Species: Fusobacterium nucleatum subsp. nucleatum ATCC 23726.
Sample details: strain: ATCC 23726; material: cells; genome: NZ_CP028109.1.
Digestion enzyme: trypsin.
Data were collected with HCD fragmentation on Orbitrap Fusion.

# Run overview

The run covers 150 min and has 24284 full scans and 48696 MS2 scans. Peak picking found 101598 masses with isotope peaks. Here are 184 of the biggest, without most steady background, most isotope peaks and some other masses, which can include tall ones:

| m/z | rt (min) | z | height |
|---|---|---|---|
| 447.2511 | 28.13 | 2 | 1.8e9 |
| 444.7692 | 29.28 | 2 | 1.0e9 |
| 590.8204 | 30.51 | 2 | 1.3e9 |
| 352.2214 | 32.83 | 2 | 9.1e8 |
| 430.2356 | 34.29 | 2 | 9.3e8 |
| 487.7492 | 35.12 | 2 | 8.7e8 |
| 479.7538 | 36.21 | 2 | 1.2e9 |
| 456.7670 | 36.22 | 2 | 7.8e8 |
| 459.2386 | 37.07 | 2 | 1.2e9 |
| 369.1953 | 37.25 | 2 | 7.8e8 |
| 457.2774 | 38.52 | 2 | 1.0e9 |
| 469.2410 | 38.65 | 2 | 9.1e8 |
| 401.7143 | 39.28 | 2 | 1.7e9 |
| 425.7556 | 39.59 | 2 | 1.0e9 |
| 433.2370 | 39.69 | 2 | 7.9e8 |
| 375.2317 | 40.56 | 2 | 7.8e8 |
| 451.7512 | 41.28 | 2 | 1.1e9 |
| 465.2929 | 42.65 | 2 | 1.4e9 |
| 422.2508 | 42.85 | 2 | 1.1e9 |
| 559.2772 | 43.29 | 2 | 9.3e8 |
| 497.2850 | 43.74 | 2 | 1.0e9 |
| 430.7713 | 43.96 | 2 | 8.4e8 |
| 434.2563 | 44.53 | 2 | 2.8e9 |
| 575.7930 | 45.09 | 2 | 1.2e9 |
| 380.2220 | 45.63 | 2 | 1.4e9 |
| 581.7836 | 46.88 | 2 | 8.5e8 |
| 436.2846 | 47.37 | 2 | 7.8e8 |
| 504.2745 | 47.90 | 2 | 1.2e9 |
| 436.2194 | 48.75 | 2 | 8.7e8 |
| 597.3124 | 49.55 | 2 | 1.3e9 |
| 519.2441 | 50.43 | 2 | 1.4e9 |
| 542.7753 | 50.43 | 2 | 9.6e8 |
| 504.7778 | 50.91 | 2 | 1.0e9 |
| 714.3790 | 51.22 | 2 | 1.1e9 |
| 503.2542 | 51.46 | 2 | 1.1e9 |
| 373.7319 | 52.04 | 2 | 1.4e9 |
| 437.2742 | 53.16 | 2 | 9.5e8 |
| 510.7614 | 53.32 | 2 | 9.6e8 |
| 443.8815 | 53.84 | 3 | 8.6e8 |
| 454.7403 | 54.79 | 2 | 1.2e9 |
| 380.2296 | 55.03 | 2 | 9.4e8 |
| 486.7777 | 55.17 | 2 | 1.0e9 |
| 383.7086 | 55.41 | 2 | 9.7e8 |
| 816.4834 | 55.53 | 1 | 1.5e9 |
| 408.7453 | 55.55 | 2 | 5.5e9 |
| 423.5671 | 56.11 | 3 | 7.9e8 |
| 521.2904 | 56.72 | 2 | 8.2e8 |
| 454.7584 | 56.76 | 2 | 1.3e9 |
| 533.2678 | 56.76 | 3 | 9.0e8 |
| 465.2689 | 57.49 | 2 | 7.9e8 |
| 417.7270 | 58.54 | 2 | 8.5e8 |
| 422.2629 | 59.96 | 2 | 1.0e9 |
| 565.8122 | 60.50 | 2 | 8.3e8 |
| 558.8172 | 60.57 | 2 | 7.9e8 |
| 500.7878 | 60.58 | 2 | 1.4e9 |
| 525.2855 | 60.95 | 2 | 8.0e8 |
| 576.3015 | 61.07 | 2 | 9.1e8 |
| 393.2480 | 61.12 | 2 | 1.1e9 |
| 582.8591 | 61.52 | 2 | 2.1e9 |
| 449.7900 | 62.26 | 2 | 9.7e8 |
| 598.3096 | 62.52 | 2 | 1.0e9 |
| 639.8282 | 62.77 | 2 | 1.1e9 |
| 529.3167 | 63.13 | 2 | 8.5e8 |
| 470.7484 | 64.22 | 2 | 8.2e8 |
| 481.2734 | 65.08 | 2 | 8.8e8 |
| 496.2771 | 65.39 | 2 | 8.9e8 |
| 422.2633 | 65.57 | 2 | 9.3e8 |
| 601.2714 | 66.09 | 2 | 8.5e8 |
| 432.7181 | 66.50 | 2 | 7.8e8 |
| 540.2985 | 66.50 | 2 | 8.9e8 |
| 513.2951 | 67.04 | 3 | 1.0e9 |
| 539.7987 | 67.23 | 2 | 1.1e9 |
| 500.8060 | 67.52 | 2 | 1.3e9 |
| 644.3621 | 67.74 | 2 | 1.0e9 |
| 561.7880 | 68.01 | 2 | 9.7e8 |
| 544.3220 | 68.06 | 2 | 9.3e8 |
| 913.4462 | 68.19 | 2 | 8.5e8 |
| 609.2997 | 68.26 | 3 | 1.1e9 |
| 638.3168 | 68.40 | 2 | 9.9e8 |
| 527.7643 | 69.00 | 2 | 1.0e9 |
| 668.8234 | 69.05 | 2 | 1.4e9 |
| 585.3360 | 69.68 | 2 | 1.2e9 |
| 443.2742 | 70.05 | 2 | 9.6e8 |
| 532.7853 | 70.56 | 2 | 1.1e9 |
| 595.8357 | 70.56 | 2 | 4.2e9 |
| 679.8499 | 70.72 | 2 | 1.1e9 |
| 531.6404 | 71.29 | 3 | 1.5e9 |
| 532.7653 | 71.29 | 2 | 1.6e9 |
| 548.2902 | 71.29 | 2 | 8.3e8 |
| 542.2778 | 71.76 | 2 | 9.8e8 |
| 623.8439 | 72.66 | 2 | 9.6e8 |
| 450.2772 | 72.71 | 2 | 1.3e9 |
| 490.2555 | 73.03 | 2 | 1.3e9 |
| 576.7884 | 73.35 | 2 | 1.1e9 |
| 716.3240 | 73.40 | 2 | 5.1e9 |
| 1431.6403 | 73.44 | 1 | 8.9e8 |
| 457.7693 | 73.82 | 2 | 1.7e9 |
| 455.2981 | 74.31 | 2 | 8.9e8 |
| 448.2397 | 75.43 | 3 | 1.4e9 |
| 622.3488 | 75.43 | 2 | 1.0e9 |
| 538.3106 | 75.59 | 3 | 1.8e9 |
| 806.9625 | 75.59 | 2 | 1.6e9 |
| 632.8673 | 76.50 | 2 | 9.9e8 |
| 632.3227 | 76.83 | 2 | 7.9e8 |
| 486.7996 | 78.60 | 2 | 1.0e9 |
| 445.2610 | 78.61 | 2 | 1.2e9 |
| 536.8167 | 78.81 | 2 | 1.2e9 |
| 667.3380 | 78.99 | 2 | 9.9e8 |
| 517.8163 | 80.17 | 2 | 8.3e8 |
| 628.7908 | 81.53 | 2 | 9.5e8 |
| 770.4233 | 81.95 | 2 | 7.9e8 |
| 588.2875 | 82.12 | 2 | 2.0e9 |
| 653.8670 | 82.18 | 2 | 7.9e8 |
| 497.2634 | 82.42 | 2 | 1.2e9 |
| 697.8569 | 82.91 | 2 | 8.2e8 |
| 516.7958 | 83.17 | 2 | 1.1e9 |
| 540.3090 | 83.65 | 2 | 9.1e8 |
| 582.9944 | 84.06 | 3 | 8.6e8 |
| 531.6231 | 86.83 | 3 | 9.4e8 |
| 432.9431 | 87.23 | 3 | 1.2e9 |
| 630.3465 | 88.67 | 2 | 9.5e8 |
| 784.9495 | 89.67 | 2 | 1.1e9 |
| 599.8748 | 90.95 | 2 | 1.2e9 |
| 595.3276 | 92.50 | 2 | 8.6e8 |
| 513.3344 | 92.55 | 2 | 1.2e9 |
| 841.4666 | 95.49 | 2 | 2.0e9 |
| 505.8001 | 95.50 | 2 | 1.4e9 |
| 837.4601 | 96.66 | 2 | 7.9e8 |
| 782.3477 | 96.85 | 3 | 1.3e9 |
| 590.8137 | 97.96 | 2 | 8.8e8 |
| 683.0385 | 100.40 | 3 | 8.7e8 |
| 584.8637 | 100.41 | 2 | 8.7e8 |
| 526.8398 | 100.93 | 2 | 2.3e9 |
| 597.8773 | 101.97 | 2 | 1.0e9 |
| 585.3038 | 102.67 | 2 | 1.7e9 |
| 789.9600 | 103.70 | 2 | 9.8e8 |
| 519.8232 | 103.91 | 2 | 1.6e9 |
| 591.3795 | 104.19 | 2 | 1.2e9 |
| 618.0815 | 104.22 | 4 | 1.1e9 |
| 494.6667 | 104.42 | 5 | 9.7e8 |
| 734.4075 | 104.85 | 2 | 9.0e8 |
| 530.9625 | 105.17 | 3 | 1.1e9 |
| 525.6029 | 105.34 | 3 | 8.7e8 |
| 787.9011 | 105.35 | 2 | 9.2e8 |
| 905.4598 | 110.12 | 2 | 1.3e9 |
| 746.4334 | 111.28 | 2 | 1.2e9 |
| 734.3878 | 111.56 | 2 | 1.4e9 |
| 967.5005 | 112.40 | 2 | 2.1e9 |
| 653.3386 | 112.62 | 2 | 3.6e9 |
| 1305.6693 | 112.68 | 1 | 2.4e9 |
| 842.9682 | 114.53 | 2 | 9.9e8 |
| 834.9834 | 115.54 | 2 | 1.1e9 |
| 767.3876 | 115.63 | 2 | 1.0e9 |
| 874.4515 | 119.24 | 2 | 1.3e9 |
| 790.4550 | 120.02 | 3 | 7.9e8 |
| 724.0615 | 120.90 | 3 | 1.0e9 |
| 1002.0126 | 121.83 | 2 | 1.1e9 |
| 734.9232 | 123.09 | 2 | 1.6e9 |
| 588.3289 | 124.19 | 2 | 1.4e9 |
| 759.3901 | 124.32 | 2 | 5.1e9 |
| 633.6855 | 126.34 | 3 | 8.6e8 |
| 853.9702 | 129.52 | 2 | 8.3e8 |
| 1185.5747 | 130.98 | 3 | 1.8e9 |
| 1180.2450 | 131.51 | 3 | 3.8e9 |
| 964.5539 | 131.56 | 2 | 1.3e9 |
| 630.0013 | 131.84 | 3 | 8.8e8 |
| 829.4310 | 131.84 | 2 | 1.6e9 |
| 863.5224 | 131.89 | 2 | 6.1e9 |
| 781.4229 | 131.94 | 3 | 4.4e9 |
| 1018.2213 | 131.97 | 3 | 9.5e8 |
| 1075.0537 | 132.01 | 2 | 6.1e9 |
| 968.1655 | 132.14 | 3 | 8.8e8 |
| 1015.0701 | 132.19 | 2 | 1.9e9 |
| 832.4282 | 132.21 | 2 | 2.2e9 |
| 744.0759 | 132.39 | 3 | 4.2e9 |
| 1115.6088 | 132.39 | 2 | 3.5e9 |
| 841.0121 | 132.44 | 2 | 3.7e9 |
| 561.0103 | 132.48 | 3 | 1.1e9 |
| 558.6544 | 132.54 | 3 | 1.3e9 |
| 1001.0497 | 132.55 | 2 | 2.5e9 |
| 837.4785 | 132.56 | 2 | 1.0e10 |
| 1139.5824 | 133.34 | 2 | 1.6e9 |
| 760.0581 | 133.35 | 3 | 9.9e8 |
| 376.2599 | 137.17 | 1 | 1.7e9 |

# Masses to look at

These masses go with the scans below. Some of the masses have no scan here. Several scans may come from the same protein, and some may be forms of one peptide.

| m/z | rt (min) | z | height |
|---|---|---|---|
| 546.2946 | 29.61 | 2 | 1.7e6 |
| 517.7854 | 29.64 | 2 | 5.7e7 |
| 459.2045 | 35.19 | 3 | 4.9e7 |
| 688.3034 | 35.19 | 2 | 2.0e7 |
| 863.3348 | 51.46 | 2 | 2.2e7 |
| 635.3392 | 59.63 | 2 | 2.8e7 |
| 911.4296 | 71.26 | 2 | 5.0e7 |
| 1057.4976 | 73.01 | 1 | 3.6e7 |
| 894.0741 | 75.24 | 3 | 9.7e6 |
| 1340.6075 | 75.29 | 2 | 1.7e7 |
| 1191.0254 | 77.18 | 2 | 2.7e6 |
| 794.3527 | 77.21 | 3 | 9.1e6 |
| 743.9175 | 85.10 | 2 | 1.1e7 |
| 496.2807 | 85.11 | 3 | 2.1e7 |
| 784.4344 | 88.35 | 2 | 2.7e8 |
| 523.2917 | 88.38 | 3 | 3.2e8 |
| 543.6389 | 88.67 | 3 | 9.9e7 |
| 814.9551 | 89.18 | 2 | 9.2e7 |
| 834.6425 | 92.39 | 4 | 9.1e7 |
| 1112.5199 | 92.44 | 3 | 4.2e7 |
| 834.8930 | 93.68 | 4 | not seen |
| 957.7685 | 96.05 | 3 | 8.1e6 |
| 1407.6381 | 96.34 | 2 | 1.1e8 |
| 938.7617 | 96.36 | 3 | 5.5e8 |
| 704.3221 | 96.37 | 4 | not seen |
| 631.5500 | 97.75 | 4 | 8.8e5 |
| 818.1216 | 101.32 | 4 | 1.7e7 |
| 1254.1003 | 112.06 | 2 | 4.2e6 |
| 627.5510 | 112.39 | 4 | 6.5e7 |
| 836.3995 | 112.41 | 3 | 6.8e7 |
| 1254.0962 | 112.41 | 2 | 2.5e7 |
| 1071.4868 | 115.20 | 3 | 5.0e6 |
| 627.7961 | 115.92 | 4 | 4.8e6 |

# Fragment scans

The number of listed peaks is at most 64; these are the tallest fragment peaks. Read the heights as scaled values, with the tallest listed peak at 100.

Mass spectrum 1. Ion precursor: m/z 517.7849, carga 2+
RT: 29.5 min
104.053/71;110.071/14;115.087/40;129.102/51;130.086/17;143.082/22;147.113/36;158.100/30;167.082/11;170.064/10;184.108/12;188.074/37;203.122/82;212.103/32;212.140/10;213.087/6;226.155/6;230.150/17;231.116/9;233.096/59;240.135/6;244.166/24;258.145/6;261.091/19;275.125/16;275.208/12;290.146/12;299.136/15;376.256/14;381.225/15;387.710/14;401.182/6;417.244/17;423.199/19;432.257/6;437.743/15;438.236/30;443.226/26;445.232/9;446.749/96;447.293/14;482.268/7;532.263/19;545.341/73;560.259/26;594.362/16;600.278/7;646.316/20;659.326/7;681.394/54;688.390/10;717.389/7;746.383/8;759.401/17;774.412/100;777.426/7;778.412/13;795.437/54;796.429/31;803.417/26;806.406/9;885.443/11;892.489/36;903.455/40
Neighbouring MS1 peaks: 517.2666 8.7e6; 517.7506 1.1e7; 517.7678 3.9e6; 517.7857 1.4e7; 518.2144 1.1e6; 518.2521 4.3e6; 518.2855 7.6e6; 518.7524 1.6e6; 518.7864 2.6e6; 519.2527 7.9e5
Peak annotations:
115.087: a2
129.102: y1-H2O
130.086: y1-NH3
143.082: b2
147.113: y1
212.140: a3
240.135: b3
275.208: y2
299.136: int PNS
376.256: y3
423.199: b5-H2O
437.743: y8-H2O++
438.236: y8-NH3++
446.749: y8++
447.293: y4
482.268: y9++
594.362: y5
681.394: y6
777.426: y7-H2O
778.412: y7-NH3
795.437: y7
892.489: y8
First choice: AAPNSFATKK
Reliability: 99%
Likely also present: MEGGDLREK/2 at m/z 517.75, with b2 261.091, y3 432.257, y4 545.341, y6 717.389, y7 774.412, y8 903.455

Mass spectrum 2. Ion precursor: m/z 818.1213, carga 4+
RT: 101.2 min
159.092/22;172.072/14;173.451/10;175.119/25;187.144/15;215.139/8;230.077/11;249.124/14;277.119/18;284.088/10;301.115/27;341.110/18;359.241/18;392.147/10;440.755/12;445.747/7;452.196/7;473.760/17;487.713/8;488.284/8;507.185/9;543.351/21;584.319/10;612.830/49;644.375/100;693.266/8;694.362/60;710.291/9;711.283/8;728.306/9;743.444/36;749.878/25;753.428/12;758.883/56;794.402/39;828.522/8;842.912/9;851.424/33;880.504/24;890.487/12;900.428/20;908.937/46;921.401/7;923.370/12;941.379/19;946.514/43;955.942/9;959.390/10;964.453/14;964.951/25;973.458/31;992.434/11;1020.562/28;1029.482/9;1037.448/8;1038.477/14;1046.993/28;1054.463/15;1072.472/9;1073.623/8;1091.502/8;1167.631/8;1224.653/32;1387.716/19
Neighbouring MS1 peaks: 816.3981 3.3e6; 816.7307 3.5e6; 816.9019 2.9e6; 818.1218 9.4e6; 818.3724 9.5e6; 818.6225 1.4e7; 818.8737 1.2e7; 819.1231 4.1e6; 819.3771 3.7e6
Peak annotations: none made
First choice: unknown

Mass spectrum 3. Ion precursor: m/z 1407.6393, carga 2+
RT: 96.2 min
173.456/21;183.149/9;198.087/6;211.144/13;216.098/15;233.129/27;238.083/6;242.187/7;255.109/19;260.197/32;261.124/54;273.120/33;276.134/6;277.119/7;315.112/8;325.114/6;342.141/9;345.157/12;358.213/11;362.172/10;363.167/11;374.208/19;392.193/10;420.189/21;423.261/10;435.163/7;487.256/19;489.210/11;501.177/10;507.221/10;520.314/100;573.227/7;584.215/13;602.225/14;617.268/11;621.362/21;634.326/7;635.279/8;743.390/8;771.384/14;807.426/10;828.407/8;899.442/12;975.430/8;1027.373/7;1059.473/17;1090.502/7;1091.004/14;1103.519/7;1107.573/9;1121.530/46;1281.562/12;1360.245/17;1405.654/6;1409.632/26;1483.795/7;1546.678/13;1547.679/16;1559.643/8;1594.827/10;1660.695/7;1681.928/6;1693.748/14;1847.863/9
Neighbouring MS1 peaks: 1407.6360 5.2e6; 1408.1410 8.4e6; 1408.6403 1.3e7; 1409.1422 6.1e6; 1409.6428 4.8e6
Peak annotations:
183.149: int PL-CO
198.087: int SQ-H2O
211.144: int PL
216.098: int SQ
233.129: int PY-CO
242.187: y2-H2O
255.109: b3-H2O
260.197: y2
261.124: int PY
273.120: b3
276.134: int QF
277.119: int FE
315.112: int C[Carbamidomethyl]PG
345.157: int SQF-H2O
358.213: int PLF
362.172: int TPY
363.167: int SQF
374.208: int PYI
392.193: a4
420.189: b4
423.261: y3
487.256: int PLFE
489.210: b5-H2O
501.177: int PGC[Carbamidomethyl]GE
507.221: b5
520.314: y4
602.225: int PGC[Carbamidomethyl]GET
617.268: b6-H2O
621.362: y5
634.326: int PLFEF
635.279: b6
771.384: int PLFEFH
807.426: y7
1090.502: y19++
1091.004: y19++ iso1
1103.519: b10-H2O
1121.530: b10
1281.562: y11
1405.654: b12
1409.632: y13
1546.678: y14
1547.679: y14 iso1
1693.748: b15
First choice: GSQFSQPLFEFHGAC[Carbamidomethyl]PGC[Carbamidomethyl]GETPYIK
Reliability: 99%

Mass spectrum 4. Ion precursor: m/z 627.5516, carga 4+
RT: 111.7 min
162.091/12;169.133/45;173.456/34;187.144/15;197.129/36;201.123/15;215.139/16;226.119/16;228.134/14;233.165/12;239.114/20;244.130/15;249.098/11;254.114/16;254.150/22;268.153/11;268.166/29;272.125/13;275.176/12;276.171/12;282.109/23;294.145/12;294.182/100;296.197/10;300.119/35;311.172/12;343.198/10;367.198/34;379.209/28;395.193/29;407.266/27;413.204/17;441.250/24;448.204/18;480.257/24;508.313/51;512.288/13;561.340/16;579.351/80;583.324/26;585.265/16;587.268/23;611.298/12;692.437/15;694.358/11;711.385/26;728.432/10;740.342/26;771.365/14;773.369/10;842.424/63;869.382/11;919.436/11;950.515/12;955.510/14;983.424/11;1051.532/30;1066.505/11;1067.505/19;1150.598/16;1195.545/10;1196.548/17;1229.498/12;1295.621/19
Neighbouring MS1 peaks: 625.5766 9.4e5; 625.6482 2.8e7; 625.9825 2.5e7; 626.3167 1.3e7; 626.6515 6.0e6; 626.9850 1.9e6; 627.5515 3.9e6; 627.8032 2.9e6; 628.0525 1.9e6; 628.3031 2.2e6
Peak annotations:
276.171: y2-H2O
294.182: y2
343.198: int DKV
379.209: b3
407.266: y3
480.257: b4
508.313: y4
561.340: y5-H2O
579.351: y5
611.298: b5
692.437: y6
740.342: b6
869.382: b7
983.424: b8
1051.532: y9
1150.598: y10
1229.498: b10
First choice: IQHTMEENMDKVDEDIATLFK
Reliability: 99%

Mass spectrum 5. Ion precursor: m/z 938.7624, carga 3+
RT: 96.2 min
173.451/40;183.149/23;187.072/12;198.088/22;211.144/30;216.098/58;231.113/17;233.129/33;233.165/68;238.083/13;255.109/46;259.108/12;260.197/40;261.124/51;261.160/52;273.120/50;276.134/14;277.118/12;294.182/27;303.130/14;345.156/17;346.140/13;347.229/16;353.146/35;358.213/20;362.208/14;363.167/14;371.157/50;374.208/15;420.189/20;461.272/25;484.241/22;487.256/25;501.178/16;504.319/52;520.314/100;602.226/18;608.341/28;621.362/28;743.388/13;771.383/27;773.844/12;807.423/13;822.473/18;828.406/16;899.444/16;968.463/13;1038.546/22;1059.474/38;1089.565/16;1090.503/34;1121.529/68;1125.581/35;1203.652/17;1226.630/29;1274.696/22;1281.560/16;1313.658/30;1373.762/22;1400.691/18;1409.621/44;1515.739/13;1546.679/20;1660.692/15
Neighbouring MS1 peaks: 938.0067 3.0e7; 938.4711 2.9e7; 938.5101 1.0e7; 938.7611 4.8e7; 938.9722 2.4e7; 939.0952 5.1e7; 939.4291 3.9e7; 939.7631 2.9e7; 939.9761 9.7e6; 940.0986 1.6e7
Same neutral mass as scan 3, in a different charge state and at about the same time. Recurring here: that scan's y2, y4, y5, y7, y11, y13, y14 and y19++.
Peak annotations:
255.109: b3-H2O
260.197: y2
273.120: b3
345.156: int SQF-H2O
358.213: int PLF
363.167: int SQF
374.208: int PYI
420.189: b4
487.256: int PLFE
501.178: int PGC[Carbamidomethyl]GE
520.314: y4
602.226: int PGC[Carbamidomethyl]GET
621.362: y5
771.383: int PLFEFH
773.844: y14++
807.423: y7
1090.503: y19++
1121.529: b10
1281.560: y11
1409.621: y13
1546.679: y14
First choice: GSQFSQPLFEFHGAC[Carbamidomethyl]PGC[Carbamidomethyl]GETPYIK
Reliability: 90%

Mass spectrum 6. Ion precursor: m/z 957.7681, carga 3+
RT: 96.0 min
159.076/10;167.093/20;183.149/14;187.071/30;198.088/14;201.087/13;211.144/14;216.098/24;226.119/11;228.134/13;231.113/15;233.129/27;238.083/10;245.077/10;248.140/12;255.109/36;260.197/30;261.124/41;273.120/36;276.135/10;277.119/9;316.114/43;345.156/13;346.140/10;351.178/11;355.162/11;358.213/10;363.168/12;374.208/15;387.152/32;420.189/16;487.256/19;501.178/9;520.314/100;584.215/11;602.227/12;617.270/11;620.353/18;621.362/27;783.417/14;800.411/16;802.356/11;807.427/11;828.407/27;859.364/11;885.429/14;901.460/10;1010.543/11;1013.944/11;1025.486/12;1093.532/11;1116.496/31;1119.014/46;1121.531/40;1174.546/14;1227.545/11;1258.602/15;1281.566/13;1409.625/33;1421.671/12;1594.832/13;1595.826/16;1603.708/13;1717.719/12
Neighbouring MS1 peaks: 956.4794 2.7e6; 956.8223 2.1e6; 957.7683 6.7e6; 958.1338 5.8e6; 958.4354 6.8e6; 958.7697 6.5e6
Relative to scan 5, the neutral mass is about 57.02 Da heavier. Shared peaks include that scan's b4, b10, y2, y4, y5, y7, y11 and y13. Moved by the same mass, divided by the ion's charge: that scan's y14 to 1603.708, y14++ to 802.356, y19++ to 1119.014.
Peak annotations:
255.109: b3-H2O
260.197: y2
273.120: b3
345.156: int SQF-H2O
358.213: int PLF
363.168: int SQF
374.208: int PYI
420.189: b4
487.256: int PLFE
501.178: int PGC[Carbamidomethyl]GE
520.314: y4
602.227: int PGC[Carbamidomethyl]GET
617.270: b6-H2O
621.362: y5
802.356: y14++
807.427: y7
828.407: int PLFEFH[Carbamidomethyl]
1013.944: y17++
1093.532: a10
1119.014: y19++
1121.531: b10
1281.566: y11
1409.625: y13
1603.708: y14
First choice: GSQFSQPLFEFH[Carbamidomethyl]GAC[Carbamidomethyl]PGC[Carbamidomethyl]GETPYIK
Reliability: 75%
Also possible: other 25%

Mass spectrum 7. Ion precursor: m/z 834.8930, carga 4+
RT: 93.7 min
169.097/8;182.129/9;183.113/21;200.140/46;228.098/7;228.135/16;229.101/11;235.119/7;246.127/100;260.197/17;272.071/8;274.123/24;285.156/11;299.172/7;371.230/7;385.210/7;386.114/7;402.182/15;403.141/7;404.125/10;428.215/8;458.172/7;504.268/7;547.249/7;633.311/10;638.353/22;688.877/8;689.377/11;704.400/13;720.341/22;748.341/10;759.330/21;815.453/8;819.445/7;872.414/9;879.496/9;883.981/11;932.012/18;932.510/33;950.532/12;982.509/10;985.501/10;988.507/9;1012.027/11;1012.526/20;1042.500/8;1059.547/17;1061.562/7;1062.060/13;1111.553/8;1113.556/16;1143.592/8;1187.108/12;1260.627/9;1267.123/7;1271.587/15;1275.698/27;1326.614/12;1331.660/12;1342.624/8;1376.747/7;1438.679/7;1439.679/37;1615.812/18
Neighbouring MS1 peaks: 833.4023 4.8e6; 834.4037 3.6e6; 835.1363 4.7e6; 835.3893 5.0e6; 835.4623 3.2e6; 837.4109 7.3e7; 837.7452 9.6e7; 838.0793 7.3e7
Peak annotations:
246.127: a2
260.197: y2
274.123: b2
371.230: y3-H2O
402.182: b3
403.141: int QC[Carbamidomethyl]N
504.268: y4
633.311: y5
748.341: y6
815.453: y14++
883.981: y15++
932.510: y16++
1012.526: y17++
1062.060: y18++
1143.592: y19++
1187.108: y20++
1267.123: y21++
First choice: C[Carbamidomethyl]IQC[Carbamidomethyl]NQC[Carbamidomethyl]SYVC[Carbamidomethyl]PHAAIRPFLIN[Deamidated]EDELK
Reliability: 98%

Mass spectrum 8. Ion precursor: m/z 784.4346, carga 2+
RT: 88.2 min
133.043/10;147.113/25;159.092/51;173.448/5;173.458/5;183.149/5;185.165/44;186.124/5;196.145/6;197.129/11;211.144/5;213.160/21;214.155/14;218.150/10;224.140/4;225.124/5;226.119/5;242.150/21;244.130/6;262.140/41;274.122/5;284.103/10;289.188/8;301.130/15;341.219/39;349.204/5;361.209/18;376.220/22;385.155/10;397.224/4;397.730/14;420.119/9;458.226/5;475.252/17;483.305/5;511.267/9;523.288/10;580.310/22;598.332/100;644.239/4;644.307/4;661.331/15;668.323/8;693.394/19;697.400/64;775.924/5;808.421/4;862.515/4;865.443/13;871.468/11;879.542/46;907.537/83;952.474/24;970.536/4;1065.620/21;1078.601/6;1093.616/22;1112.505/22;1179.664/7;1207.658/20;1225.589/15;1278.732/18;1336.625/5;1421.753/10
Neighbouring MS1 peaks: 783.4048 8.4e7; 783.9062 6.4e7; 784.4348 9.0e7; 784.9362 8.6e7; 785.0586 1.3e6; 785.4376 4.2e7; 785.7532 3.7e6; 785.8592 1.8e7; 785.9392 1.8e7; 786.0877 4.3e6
Peak annotations:
147.113: y1
159.092: immonium W
183.149: int PI-CO
197.129: int VP
211.144: int PI
244.130: y2-H2O
262.140: y2
301.130: int WN
349.204: b7++
361.209: y3
397.224: int PIW
397.730: b8++
458.226: y4-NH3
475.252: y4
483.305: b5
511.267: int PIWN
598.332: b6
644.307: y5-NH3
661.331: y5
697.400: b7
775.924: precursor-NH3++
871.468: y7
879.542: a9
907.537: b9
970.536: y8
1065.620: a10
1093.616: b10
1179.664: a11
1207.658: b11
1421.753: b13
First choice: RGVAVDVPIWNVDK
Reliability: 99%
Likely also present: VIQLC[Carbamidomethyl]SGDLGFSAAK/2 at m/z 783.40, with b2 213.160, y2 218.150, y3 289.188, b3 341.219, y4 376.220, y5 523.288, y6 580.310, y7 693.394, y8 808.421, y9 865.443, y10 952.474, y11 1112.505, y12 1225.589

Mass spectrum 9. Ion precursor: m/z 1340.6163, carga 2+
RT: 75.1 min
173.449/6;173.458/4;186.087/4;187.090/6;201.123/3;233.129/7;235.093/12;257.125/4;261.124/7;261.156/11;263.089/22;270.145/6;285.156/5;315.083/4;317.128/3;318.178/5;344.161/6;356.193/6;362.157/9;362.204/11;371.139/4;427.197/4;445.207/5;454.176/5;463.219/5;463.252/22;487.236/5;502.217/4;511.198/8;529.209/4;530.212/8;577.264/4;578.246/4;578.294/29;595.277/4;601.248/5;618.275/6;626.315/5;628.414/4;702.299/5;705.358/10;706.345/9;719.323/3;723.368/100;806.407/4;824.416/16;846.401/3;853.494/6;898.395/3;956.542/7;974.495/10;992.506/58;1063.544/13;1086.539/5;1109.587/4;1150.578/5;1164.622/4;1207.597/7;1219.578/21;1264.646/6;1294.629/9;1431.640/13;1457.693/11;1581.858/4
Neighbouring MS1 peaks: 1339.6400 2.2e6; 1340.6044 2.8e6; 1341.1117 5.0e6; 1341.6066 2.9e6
Peak annotations:
186.087: int AN
201.123: int SI
233.129: int PY-CO
235.093: a2
257.125: int ANA
261.124: int PY
261.156: y2
263.089: b2
270.145: int PAT
285.156: int VAN
356.193: int VANA
362.157: b3
362.204: y3
463.219: int TPYT
463.252: y4
530.212: b5-NH3
577.264: int PYTTN
601.248: b6-NH3
618.275: b6
626.315: y5
702.299: b7-NH3
705.358: y6-H2O
706.345: y6-NH3
719.323: b7
723.368: y6
806.407: y7-H2O
824.416: y7
974.495: y9-H2O
992.506: y9
1063.544: y10
1150.578: y11
1207.597: y12
1294.629: y13
1457.693: y14
First choice: MMVANATGC[Carbamidomethyl]SSIYSGSAPATPYTTNK
Reliability: 90%

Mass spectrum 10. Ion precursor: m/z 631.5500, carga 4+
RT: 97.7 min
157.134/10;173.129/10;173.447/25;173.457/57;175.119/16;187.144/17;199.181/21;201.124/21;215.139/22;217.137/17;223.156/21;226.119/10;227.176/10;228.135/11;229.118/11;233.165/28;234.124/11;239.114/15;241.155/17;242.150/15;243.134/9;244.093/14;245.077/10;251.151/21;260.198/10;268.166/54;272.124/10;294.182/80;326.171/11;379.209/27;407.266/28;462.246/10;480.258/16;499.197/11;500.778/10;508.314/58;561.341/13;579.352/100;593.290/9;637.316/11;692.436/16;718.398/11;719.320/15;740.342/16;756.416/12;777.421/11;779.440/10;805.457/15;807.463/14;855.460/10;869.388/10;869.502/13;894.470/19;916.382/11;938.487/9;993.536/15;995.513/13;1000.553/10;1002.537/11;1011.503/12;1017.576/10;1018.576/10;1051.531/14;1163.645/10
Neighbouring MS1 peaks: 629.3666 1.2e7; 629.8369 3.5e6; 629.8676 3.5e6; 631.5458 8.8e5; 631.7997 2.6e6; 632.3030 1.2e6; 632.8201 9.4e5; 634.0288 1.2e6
Compared with scan 4, the neutral mass is about 15.99 Da heavier. Recurring here: scan 4's b6, b7, y2, y3, y4, y5, y6 and y9.
Peak annotations:
242.150: b2
294.182: y2
379.209: b3
407.266: y3
462.246: b4-H2O
480.258: b4
499.197: int HTME
508.314: y4
561.341: y5-H2O
579.352: y5
593.290: b5-H2O
692.436: y6
740.342: b6
807.463: y7
869.388: b7
916.382: b15++
1051.531: y9
First choice: IQHTMEENM[Oxidation]DKVDEDIATLFK
Reliability: 99%

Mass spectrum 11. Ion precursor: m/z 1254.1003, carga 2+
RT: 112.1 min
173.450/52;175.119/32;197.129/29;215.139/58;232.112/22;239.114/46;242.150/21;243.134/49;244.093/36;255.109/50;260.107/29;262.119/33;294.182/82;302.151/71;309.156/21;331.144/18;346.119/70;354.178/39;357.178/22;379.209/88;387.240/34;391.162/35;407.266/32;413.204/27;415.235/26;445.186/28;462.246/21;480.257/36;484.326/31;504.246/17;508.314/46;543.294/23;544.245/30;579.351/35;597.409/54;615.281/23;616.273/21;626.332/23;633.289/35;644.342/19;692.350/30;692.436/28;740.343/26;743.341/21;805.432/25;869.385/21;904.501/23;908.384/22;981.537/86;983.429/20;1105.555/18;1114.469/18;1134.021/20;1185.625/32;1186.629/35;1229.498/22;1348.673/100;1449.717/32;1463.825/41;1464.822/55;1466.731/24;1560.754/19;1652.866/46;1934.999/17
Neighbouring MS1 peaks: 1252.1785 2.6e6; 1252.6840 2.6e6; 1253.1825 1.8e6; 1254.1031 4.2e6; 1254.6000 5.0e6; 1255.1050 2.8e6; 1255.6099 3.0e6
Same neutral mass as scan 4, in a different charge state and at about the same time. Shared peaks include that scan's b7, b8, b10, y2, y3, y4, y5 and y6.
Peak annotations:
242.150: b2
294.182: y2
379.209: b3
407.266: y3
462.246: b4-H2O
480.257: b4
508.314: y4
579.351: y5
692.436: y6
740.343: b6
869.385: b7
908.384: b15++
983.429: b8
1114.469: b9
1229.498: b10
First choice: IQHTMEENMDKVDEDIATLFK
Reliability: 99%

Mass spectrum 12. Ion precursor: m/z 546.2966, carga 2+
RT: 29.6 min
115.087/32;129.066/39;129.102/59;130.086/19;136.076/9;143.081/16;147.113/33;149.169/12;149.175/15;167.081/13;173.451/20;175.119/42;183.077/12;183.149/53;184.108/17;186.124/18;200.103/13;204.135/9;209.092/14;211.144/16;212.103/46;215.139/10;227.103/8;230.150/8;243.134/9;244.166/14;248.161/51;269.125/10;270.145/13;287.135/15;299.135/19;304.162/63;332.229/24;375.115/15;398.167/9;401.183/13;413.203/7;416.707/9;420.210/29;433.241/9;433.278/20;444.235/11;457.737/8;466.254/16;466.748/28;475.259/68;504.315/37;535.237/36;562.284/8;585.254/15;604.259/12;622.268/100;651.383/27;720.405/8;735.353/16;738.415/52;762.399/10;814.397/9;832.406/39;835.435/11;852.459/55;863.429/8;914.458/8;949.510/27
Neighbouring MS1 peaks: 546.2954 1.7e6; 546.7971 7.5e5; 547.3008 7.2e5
Against scan 1, this peptide measures about 57.02 Da heavier. The peaks in common include that scan's b2 and y1. Moved by the same mass: scan 1's y2 to 332.229, y3 to 433.278, y4 to 504.315, y5 to 651.383, y6 to 738.415.
Peak annotations:
115.087: a2
129.102: y1-H2O
130.086: y1-NH3
143.081: b2
147.113: y1
299.135: int PNS
332.229: y2
433.278: y3
466.254: y8-H2O++
466.748: y8-NH3++
475.259: y8++
504.315: y4
651.383: y5
720.405: y6-H2O
738.415: y6
835.435: y7-NH3
852.459: y7
949.510: y8
First choice: AAPNSFATK[Carbamidomethyl]K
Reliability: 75%
Also possible: other 25%

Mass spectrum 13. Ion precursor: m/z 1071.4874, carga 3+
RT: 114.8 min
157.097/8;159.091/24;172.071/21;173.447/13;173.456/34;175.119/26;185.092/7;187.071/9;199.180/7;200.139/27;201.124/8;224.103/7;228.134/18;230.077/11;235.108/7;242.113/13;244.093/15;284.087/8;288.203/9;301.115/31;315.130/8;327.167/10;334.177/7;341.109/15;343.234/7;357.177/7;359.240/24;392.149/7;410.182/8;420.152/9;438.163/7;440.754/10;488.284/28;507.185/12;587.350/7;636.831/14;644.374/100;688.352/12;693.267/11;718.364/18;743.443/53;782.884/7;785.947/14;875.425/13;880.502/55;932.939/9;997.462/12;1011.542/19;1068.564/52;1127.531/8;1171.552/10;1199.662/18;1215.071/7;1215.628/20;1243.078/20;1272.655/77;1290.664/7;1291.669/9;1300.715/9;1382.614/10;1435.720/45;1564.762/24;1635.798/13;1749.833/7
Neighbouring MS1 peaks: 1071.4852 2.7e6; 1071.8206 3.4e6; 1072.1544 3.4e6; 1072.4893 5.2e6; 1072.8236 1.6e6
Peak annotations:
157.097: int VG
159.091: immonium W
172.071: b2
175.119: y1
185.092: int PS
187.071: int GE
201.124: int SL
224.103: int GPS-H2O
230.077: int DN
242.113: int GPS
244.093: int GEG
284.087: b3-NH3
288.203: y2
301.115: b3
315.130: int NAE
341.109: b4-NH3
357.177: int GVEA
359.240: y3
392.149: int FED
438.163: b5-NH3
440.754: y8++
488.284: y4
587.350: y5
636.831: y12++
644.374: y6
718.364: y13++
743.443: y7
782.884: y14++
875.425: y16++
880.502: y8
932.939: y17++
997.462: y18++
1011.542: y9
1068.564: y10
1127.531: y20++
1215.628: y11
1243.078: y23++
1272.655: y12
1435.720: y13
1564.762: y14
1635.798: y15
1749.833: y16
First choice: NGEGPSWGSSLFEDNAEYGFGMHVGVEALR
Reliability: 99%

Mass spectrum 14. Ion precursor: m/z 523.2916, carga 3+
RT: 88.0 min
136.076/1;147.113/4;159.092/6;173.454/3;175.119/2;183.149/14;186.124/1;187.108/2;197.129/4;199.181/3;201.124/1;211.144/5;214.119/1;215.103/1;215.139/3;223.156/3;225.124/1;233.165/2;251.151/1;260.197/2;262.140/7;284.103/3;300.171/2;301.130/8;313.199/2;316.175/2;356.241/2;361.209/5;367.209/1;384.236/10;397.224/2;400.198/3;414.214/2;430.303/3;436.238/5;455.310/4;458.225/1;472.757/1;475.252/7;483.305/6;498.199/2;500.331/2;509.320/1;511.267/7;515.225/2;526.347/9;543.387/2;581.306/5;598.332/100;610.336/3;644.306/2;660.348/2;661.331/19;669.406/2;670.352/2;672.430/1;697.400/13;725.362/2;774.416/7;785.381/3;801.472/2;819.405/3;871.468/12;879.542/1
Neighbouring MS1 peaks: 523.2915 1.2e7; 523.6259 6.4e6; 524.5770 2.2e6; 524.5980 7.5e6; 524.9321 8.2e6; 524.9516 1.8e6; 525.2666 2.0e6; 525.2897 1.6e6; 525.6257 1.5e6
The same neutral mass as scan 8, at another charge and at about the same time. The peaks in common include scan 8's b6, b7, y1, y2, y3, y4, y5 and y7.
Peak annotations:
147.113: y1
159.092: immonium W
183.149: int PI-CO
186.124: int NV-CO
187.108: int VD-CO
197.129: int VP
211.144: int PI
214.119: int NV
215.103: int VD
262.140: y2
300.171: int IW
301.130: int WN
313.199: b3
356.241: a4
361.209: y3
367.209: b4-NH3
384.236: b4
397.224: int PIW
400.198: int WNV
414.214: int IWN
436.238: y7++
455.310: a5
458.225: y4-NH3
475.252: y4
483.305: b5
511.267: int PIWN
515.225: int WNVD
581.306: b6-NH3
598.332: b6
610.336: int PIWNV
644.306: y5-NH3
661.331: y5
669.406: a7
697.400: b7
725.362: int PIWNVD
774.416: y6
871.468: y7
First choice: RGVAVDVPIWNVDK
Reliability: 99%

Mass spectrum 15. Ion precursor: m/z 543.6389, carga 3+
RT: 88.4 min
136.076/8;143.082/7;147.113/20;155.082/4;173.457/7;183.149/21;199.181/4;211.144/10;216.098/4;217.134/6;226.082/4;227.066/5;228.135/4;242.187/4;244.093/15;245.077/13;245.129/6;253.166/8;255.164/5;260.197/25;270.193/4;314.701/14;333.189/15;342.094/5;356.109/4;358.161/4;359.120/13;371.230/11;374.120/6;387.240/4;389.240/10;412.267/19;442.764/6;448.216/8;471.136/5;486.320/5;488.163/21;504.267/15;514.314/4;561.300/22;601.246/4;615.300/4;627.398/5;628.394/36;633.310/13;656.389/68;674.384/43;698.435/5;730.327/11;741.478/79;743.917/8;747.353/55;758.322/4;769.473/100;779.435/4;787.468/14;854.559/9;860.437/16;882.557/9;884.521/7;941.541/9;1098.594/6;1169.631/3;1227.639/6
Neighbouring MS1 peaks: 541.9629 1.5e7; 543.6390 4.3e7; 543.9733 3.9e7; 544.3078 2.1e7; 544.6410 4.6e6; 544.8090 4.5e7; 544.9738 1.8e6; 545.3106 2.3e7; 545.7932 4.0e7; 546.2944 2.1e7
Relative to scan 7, this peptide measures about 1707.65 Da lighter. Shared peaks include that scan's y2, y4 and y5.
Peak annotations:
143.082: b2
147.113: y1
216.098: int NE-CO
217.134: int PF-CO
226.082: int NE-H2O
227.066: int ED-H2O
228.135: int IN
242.187: y2-H2O
244.093: int NE
245.077: int ED
245.129: int PF
255.164: b5++
260.197: y2
270.193: int IR
356.109: int EDE-H2O
358.161: int DEL
359.120: int NED
371.230: y3-H2O
374.120: int EDE
389.240: y3
412.267: b4
488.163: int NEDE
504.267: y4
514.314: int IRPF
615.300: y5-H2O
628.394: a6
633.310: y5
656.389: b6
730.327: y6-NH3
741.478: a7
743.917: y12++
747.353: y6
769.473: b7
779.435: y13++
854.559: a8
860.437: y7
882.557: b8
First choice: AAIRPFLINEDELK
Reliability: 99%

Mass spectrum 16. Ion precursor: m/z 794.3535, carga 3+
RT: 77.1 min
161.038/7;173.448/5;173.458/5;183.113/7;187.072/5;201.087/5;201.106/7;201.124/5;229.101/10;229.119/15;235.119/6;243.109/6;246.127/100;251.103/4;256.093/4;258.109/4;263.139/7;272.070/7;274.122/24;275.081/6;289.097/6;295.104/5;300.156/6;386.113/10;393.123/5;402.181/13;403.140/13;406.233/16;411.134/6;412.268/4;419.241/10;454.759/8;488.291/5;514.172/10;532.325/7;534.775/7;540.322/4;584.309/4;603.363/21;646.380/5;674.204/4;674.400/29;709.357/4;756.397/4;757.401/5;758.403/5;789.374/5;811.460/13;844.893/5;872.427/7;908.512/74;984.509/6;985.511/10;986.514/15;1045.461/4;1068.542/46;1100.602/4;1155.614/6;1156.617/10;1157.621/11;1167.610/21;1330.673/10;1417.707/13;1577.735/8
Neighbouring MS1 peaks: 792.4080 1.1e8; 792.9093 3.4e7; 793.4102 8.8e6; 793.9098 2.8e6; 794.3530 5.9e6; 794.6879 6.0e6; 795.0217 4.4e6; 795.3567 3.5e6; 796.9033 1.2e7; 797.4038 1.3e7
Compared with scan 7, this peptide measures about 955.50 Da lighter. Recurring here: that scan's b2 and b3. Shifted by that mass, divided by the ion's charge: scan 7's y15++ to 406.233 (y7++ here), y16++ to 454.759 (y8++ here), y17++ to 534.775 (y9++ here), y18++ to 584.309 (y10++ here), y20++ to 709.357 (y12++ here).
Peak annotations:
235.119: int PH
243.109: int NQ
246.127: a2
251.103: int SY
263.139: y2
274.122: b2
275.081: int C[Carbamidomethyl]N
289.097: int QC[Carbamidomethyl]
393.123: int C[Carbamidomethyl]SY-H2O
402.181: b3
403.140: int QC[Carbamidomethyl]N
406.233: y7++
411.134: int C[Carbamidomethyl]SY
412.268: int AAIR
419.241: y3
454.759: y8++
532.325: y4
534.775: y9++
584.309: y10++
603.363: y5
646.380: int PHAAIR
674.400: y6
709.357: y12++
789.374: y13++
811.460: y7
844.893: y14-NH3++
908.512: y8
1045.461: y17-H2O++
1068.542: y9
1167.610: y10
1330.673: y11
1417.707: y12
1577.735: y13
First choice: C[Carbamidomethyl]IQC[Carbamidomethyl]NQC[Carbamidomethyl]SYVC[Carbamidomethyl]PHAAIRPF
Reliability: 99%

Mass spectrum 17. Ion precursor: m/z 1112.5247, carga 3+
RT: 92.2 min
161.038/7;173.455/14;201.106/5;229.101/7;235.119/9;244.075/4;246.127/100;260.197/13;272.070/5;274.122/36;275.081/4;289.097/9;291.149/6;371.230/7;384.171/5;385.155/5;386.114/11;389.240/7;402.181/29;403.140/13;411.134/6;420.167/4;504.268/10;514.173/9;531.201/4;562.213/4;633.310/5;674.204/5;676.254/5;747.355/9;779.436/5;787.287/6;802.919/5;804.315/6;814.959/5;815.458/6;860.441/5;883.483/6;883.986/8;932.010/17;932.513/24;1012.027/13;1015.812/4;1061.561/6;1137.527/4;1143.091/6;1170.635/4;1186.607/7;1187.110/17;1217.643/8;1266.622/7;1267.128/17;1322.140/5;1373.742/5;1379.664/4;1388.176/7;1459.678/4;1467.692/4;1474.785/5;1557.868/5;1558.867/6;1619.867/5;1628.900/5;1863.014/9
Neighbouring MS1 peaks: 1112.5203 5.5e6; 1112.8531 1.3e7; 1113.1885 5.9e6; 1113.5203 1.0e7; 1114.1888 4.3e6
Against scan 7, this peptide measures about 0.99 Da lighter. The peaks in common include that scan's b2, b3, y2, y4 and y5. Shifted by that mass, divided by the ion's charge: scan 7's y6 to 747.355, y14++ to 814.959, y15++ to 883.483, y16++ to 932.010, y17++ to 1012.027.
Peak annotations:
235.119: int PH
246.127: a2
260.197: y2
274.122: b2
275.081: int C[Carbamidomethyl]N
289.097: int QC[Carbamidomethyl]
371.230: y3-H2O
384.171: b3-H2O
385.155: b3-NH3
389.240: y3
402.181: b3
403.140: int QC[Carbamidomethyl]N
411.134: int C[Carbamidomethyl]SY
504.268: y4
531.201: int QC[Carbamidomethyl]NQ
562.213: b4
633.310: y5
676.254: b5
747.355: y6
779.436: y13++
787.287: b6-NH3
804.315: b6
814.959: y14++
815.458: y14++ iso1
860.441: y7
883.483: y15++
883.986: y15++ iso1
932.010: y16++
932.513: y16++ iso1
1012.027: y17++
1061.561: y18++
1143.091: y19++
1186.607: y20++
1187.110: y20++ iso1
1217.643: y10
1266.622: y21++
1267.128: y21++ iso1
1322.140: y22-NH3++
1373.742: y11
1467.692: y24++
1557.868: y13
1558.867: y13 iso1
1628.900: y14
1863.014: y16
First choice: C[Carbamidomethyl]IQC[Carbamidomethyl]NQC[Carbamidomethyl]SYVC[Carbamidomethyl]PHAAIRPFLINEDELK
Reliability: 99%

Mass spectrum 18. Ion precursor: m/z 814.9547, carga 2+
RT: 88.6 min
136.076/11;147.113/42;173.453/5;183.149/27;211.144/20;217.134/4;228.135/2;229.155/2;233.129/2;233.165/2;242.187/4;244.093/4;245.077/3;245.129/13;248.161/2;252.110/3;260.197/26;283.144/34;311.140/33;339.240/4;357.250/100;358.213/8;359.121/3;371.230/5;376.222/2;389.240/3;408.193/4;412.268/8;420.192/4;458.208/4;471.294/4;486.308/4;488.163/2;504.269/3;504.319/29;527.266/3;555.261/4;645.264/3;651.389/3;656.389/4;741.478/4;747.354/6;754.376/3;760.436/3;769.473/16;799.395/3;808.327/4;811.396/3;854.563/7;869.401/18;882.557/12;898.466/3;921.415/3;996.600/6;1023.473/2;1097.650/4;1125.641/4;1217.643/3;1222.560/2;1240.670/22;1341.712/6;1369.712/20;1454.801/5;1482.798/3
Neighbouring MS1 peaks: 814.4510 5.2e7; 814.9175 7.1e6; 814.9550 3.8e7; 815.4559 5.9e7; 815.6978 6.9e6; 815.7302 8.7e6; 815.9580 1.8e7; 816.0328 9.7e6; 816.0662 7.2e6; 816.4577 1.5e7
Same neutral mass as scan 15, at another charge and at about the same time. Shared peaks include that scan's b6, b7, b8, y1, y2, y3, y4 and y6.
Peak annotations:
147.113: y1
242.187: y2-H2O
260.197: y2
358.213: int PFL
359.121: int NED
371.230: y3-H2O
389.240: y3
412.268: b4
471.294: int PFLI
488.163: int NEDE
504.269: y4
656.389: b6
741.478: a7
747.354: y6
769.473: b7
854.563: a8
882.557: b8
996.600: b9
1097.650: a10
1125.641: b10
1217.643: y10
1240.670: b11
1341.712: a12
1369.712: b12
1454.801: a13
1482.798: b13
First choice: AAIRPFLINEDELK
Reliability: 99%

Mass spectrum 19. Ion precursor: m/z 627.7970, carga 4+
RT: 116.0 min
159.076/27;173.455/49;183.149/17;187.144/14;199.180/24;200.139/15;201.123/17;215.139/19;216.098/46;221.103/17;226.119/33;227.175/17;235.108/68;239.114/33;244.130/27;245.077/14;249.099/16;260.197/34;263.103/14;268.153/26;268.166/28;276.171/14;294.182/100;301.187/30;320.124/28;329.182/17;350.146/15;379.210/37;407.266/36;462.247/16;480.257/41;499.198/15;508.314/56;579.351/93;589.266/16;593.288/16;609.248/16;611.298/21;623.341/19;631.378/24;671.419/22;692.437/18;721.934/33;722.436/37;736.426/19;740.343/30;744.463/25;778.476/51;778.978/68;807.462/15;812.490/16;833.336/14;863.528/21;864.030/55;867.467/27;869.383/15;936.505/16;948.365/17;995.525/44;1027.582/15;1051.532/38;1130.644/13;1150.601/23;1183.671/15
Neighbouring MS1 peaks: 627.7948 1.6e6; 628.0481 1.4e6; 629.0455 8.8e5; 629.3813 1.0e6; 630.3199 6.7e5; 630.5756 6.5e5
Compared with scan 11, the neutral mass is about 0.97 Da heavier. The peaks in common include that scan's b4, b6, b7, y2, y3, y4, y5 and y6.
Peak annotations:
276.171: y2-H2O
294.182: y2
379.210: b3
407.266: y3
462.247: b4-H2O
480.257: b4
499.198: int HTME
508.314: y4
579.351: y5
593.288: b5-H2O
611.298: b5
692.437: y6
740.343: b6
807.462: y7
869.383: b7
936.505: y8
1051.532: y9
1150.601: y10
First choice: IQHTMEEN[Deamidated]MDKVDEDIATLFK
Reliability: 75%
Also possible: IQHTMEENMDKVDEDIATLFK picked at isotope +1 10%; other 15%
The extra dalton could be deamidation or an isotope peak.

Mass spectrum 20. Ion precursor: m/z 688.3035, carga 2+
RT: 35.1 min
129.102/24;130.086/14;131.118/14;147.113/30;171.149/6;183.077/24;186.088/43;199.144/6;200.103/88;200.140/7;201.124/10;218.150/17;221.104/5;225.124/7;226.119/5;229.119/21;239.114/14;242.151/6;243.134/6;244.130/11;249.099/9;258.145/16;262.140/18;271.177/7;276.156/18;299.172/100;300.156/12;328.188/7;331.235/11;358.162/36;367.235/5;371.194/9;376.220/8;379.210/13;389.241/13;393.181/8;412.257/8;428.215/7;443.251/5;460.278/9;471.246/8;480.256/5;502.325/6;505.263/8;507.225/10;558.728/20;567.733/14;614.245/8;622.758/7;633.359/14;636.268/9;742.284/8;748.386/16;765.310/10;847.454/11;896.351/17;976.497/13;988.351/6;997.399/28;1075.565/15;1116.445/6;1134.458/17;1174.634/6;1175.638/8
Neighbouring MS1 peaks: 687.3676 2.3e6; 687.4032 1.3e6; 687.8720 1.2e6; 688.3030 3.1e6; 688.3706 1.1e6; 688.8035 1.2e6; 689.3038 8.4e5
Against scan 11, the neutral mass is about 1131.59 Da lighter. Recurring here: that scan's b2, b3 and b4.
Peak annotations:
129.102: y1-H2O
130.086: y1-NH3
147.113: y1
225.124: b2-NH3
242.151: b2
244.130: y2-H2O
262.140: y2
379.210: b3
393.181: y3
480.256: b4
507.225: y4
558.728: y9-H2O++
567.733: y9++
622.758: y10-H2O++
636.268: y5
765.310: y6
896.351: y7
997.399: y8
1116.445: y9-H2O
1134.458: y9
First choice: IQHTMEENMDK
Reliability: 99%

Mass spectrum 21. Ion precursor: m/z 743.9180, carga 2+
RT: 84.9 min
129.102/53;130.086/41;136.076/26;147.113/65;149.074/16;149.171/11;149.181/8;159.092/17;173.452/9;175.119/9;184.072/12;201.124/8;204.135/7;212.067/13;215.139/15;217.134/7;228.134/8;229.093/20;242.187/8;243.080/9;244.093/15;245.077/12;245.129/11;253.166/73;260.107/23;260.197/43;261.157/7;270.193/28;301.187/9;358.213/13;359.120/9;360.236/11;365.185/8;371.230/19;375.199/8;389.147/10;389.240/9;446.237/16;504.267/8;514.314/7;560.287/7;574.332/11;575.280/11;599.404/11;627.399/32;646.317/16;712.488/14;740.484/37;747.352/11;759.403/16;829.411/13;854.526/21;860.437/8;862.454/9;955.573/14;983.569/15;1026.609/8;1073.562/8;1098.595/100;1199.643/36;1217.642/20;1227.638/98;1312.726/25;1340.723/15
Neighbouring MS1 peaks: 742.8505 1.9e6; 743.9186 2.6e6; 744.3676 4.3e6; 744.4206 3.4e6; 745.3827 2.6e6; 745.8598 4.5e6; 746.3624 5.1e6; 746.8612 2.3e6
Against scan 18, this peptide measures about 142.07 Da lighter. Recurring here: that scan's y1, y2, y3, y4, y6 and y10. Moved by the same mass: that scan's b4 to 270.193 (b2 here), b6 to 514.314 (b4 here), b7 to 627.399 (b5 here), b8 to 740.484 (b6 here), b9 to 854.526 (b7 here).
Peak annotations:
129.102: y1-H2O
130.086: y1-NH3
147.113: y1
217.134: int PF-CO
228.134: int IN
242.187: y2-H2O
244.093: int NE
245.077: int ED
245.129: int PF
253.166: b2-NH3
260.197: y2
270.193: b2
358.213: int PFL
359.120: int NED
371.230: y3-H2O
389.240: y3
504.267: y4
514.314: b4
599.404: a5
627.399: b5
712.488: a6
740.484: b6
747.352: y6
854.526: b7
860.437: y7
955.573: a8
983.569: b8
1098.595: b9
1199.643: y10-H2O
1217.642: y10
1227.638: b10
1312.726: a11
1340.723: b11
First choice: IRPFLINEDELK
Reliability: 99%

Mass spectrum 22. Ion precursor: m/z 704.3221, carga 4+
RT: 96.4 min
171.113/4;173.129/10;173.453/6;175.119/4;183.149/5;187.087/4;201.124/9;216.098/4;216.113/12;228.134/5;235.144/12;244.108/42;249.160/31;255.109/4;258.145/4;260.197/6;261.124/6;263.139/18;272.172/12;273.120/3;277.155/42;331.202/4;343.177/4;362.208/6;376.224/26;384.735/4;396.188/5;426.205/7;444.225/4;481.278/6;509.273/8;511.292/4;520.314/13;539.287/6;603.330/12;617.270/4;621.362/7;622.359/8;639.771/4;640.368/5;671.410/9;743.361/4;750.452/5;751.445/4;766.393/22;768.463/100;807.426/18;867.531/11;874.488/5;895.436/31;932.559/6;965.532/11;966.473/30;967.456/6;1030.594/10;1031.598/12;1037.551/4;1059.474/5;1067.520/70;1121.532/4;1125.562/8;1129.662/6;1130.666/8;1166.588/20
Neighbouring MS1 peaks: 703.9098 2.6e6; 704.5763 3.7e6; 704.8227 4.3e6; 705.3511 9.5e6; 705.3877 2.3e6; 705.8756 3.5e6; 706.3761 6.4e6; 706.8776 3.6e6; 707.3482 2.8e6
Same neutral mass as scan 3, in a different charge state and at about the same time. The peaks in common include scan 3's b3, b10, y2, y4, y5 and y7.
Peak annotations:
255.109: b3-H2O
260.197: y2
273.120: b3
520.314: y4
617.270: b6-H2O
621.362: y5
807.426: y7
967.456: y8
1121.532: b10
First choice: GSQFSQPLFEFHGAC[Carbamidomethyl]PGC[Carbamidomethyl]GETPYIK
Reliability: 90%

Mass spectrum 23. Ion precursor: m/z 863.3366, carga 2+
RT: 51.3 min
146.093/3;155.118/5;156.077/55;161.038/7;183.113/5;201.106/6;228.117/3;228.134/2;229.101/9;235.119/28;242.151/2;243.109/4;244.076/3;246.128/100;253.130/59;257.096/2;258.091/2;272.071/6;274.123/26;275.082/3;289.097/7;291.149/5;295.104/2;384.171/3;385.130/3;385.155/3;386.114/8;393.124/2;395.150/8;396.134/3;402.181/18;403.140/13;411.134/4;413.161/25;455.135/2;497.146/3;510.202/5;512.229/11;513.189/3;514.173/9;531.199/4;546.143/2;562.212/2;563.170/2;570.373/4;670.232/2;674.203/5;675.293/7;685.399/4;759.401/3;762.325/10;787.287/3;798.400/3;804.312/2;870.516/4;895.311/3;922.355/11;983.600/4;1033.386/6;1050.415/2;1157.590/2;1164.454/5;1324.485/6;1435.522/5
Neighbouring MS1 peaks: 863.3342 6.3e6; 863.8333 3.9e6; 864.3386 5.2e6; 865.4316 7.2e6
Relative to scan 16, the neutral mass is about 655.38 Da lighter. Recurring here: scan 16's b2 and b3. Shifted by that mass: scan 16's y7 to 156.077 (y1 here), y8 to 253.130 (y2 here), y9 to 413.161 (y3 here), y10 to 512.229 (y4 here), y11 to 675.293 (y5 here).
Peak annotations:
156.077: y1
235.119: y2-H2O
242.151: int IQ
243.109: int NQ
246.128: a2
253.130: y2
258.091: int C[Carbamidomethyl]P
274.123: b2
275.082: int C[Carbamidomethyl]N
289.097: int QC[Carbamidomethyl]
384.171: b3-H2O
385.155: b3-NH3
393.124: int C[Carbamidomethyl]SY-H2O
395.150: y3-H2O
402.181: b3
403.140: int QC[Carbamidomethyl]N
411.134: int C[Carbamidomethyl]SY
413.161: y3
510.202: int C[Carbamidomethyl]SYV
512.229: y4
531.199: int QC[Carbamidomethyl]NQ
562.212: b4
563.170: int C[Carbamidomethyl]NQC[Carbamidomethyl]
675.293: y5
762.325: y6
787.287: b6-NH3
804.312: b6
922.355: y7
1033.386: y8-NH3
1050.415: y8
1164.454: y9
1324.485: y10
1435.522: y11-NH3
First choice: C[Carbamidomethyl]IQC[Carbamidomethyl]NQC[Carbamidomethyl]SYVC[Carbamidomethyl]PH
Reliability: 99%

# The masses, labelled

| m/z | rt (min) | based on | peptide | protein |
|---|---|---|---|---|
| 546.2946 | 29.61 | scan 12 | AAPNSFATK[Carbamidomethyl]K (uncertain) | nifJ, if the peptide is right |
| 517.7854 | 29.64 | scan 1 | AAPNSFATKK | nifJ |
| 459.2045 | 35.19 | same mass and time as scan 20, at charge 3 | IQHTMEENMDK | nifJ |
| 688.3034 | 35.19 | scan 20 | IQHTMEENMDK | nifJ |
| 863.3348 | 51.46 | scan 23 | C[Carbamidomethyl]IQC[Carbamidomethyl]NQC[Carbamidomethyl]SYVC[Carbamidomethyl]PH | nifJ |
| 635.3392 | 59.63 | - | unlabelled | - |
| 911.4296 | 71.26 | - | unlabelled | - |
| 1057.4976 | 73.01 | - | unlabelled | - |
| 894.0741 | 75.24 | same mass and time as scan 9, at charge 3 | MMVANATGC[Carbamidomethyl]SSIYSGSAPATPYTTNK | nifJ |
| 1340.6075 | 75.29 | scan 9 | MMVANATGC[Carbamidomethyl]SSIYSGSAPATPYTTNK | nifJ |
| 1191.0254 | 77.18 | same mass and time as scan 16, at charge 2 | C[Carbamidomethyl]IQC[Carbamidomethyl]NQC[Carbamidomethyl]SYVC[Carbamidomethyl]PHAAIRPF | nifJ |
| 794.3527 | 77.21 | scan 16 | C[Carbamidomethyl]IQC[Carbamidomethyl]NQC[Carbamidomethyl]SYVC[Carbamidomethyl]PHAAIRPF | nifJ |
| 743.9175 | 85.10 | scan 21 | IRPFLINEDELK | nifJ |
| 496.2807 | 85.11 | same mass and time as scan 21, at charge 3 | IRPFLINEDELK | nifJ |
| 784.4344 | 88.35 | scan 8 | RGVAVDVPIWNVDK | nifJ |
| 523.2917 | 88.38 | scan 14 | RGVAVDVPIWNVDK | nifJ |
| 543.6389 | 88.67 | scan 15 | AAIRPFLINEDELK | nifJ |
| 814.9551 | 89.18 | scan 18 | AAIRPFLINEDELK | nifJ |
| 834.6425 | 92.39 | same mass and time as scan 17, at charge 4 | C[Carbamidomethyl]IQC[Carbamidomethyl]NQC[Carbamidomethyl]SYVC[Carbamidomethyl]PHAAIRPFLINEDELK | nifJ |
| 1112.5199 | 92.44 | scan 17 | C[Carbamidomethyl]IQC[Carbamidomethyl]NQC[Carbamidomethyl]SYVC[Carbamidomethyl]PHAAIRPFLINEDELK | nifJ |
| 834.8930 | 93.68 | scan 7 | C[Carbamidomethyl]IQC[Carbamidomethyl]NQC[Carbamidomethyl]SYVC[Carbamidomethyl]PHAAIRPFLIN[Deamidated]EDELK | nifJ |
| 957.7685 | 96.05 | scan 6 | GSQFSQPLFEFH[Carbamidomethyl]GAC[Carbamidomethyl]PGC[Carbamidomethyl]GETPYIK (uncertain) | nifJ, if the peptide is right |
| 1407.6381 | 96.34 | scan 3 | GSQFSQPLFEFHGAC[Carbamidomethyl]PGC[Carbamidomethyl]GETPYIK | nifJ |
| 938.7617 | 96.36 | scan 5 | GSQFSQPLFEFHGAC[Carbamidomethyl]PGC[Carbamidomethyl]GETPYIK | nifJ |
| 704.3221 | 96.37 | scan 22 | GSQFSQPLFEFHGAC[Carbamidomethyl]PGC[Carbamidomethyl]GETPYIK | nifJ |
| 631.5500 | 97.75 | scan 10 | IQHTMEENM[Oxidation]DKVDEDIATLFK | nifJ |
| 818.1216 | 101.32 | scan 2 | unlabelled | - |
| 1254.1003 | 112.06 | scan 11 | IQHTMEENMDKVDEDIATLFK | nifJ |
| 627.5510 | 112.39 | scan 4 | IQHTMEENMDKVDEDIATLFK | nifJ |
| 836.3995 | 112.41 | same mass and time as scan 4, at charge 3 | IQHTMEENMDKVDEDIATLFK | nifJ |
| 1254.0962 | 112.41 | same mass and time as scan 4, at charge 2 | IQHTMEENMDKVDEDIATLFK | nifJ |
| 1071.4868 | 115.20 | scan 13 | NGEGPSWGSSLFEDNAEYGFGMHVGVEALR | nifJ |
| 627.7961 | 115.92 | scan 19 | IQHTMEEN[Deamidated]MDKVDEDIATLFK (uncertain) | nifJ |

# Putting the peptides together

- Scans 1, 3, 4, 5, 7, 8, 9, 10, 11, 13, 14, 15, 16, 17, 18, 19, 20, 21, 22 and 23: 12 peptides of Pyruvate synthase (nifJ, D5RD18). These scans cover residues 685-735, 808-832, 842-897 and 900-920 of its 1188 residues. Scans 6 and 12 may belong here too.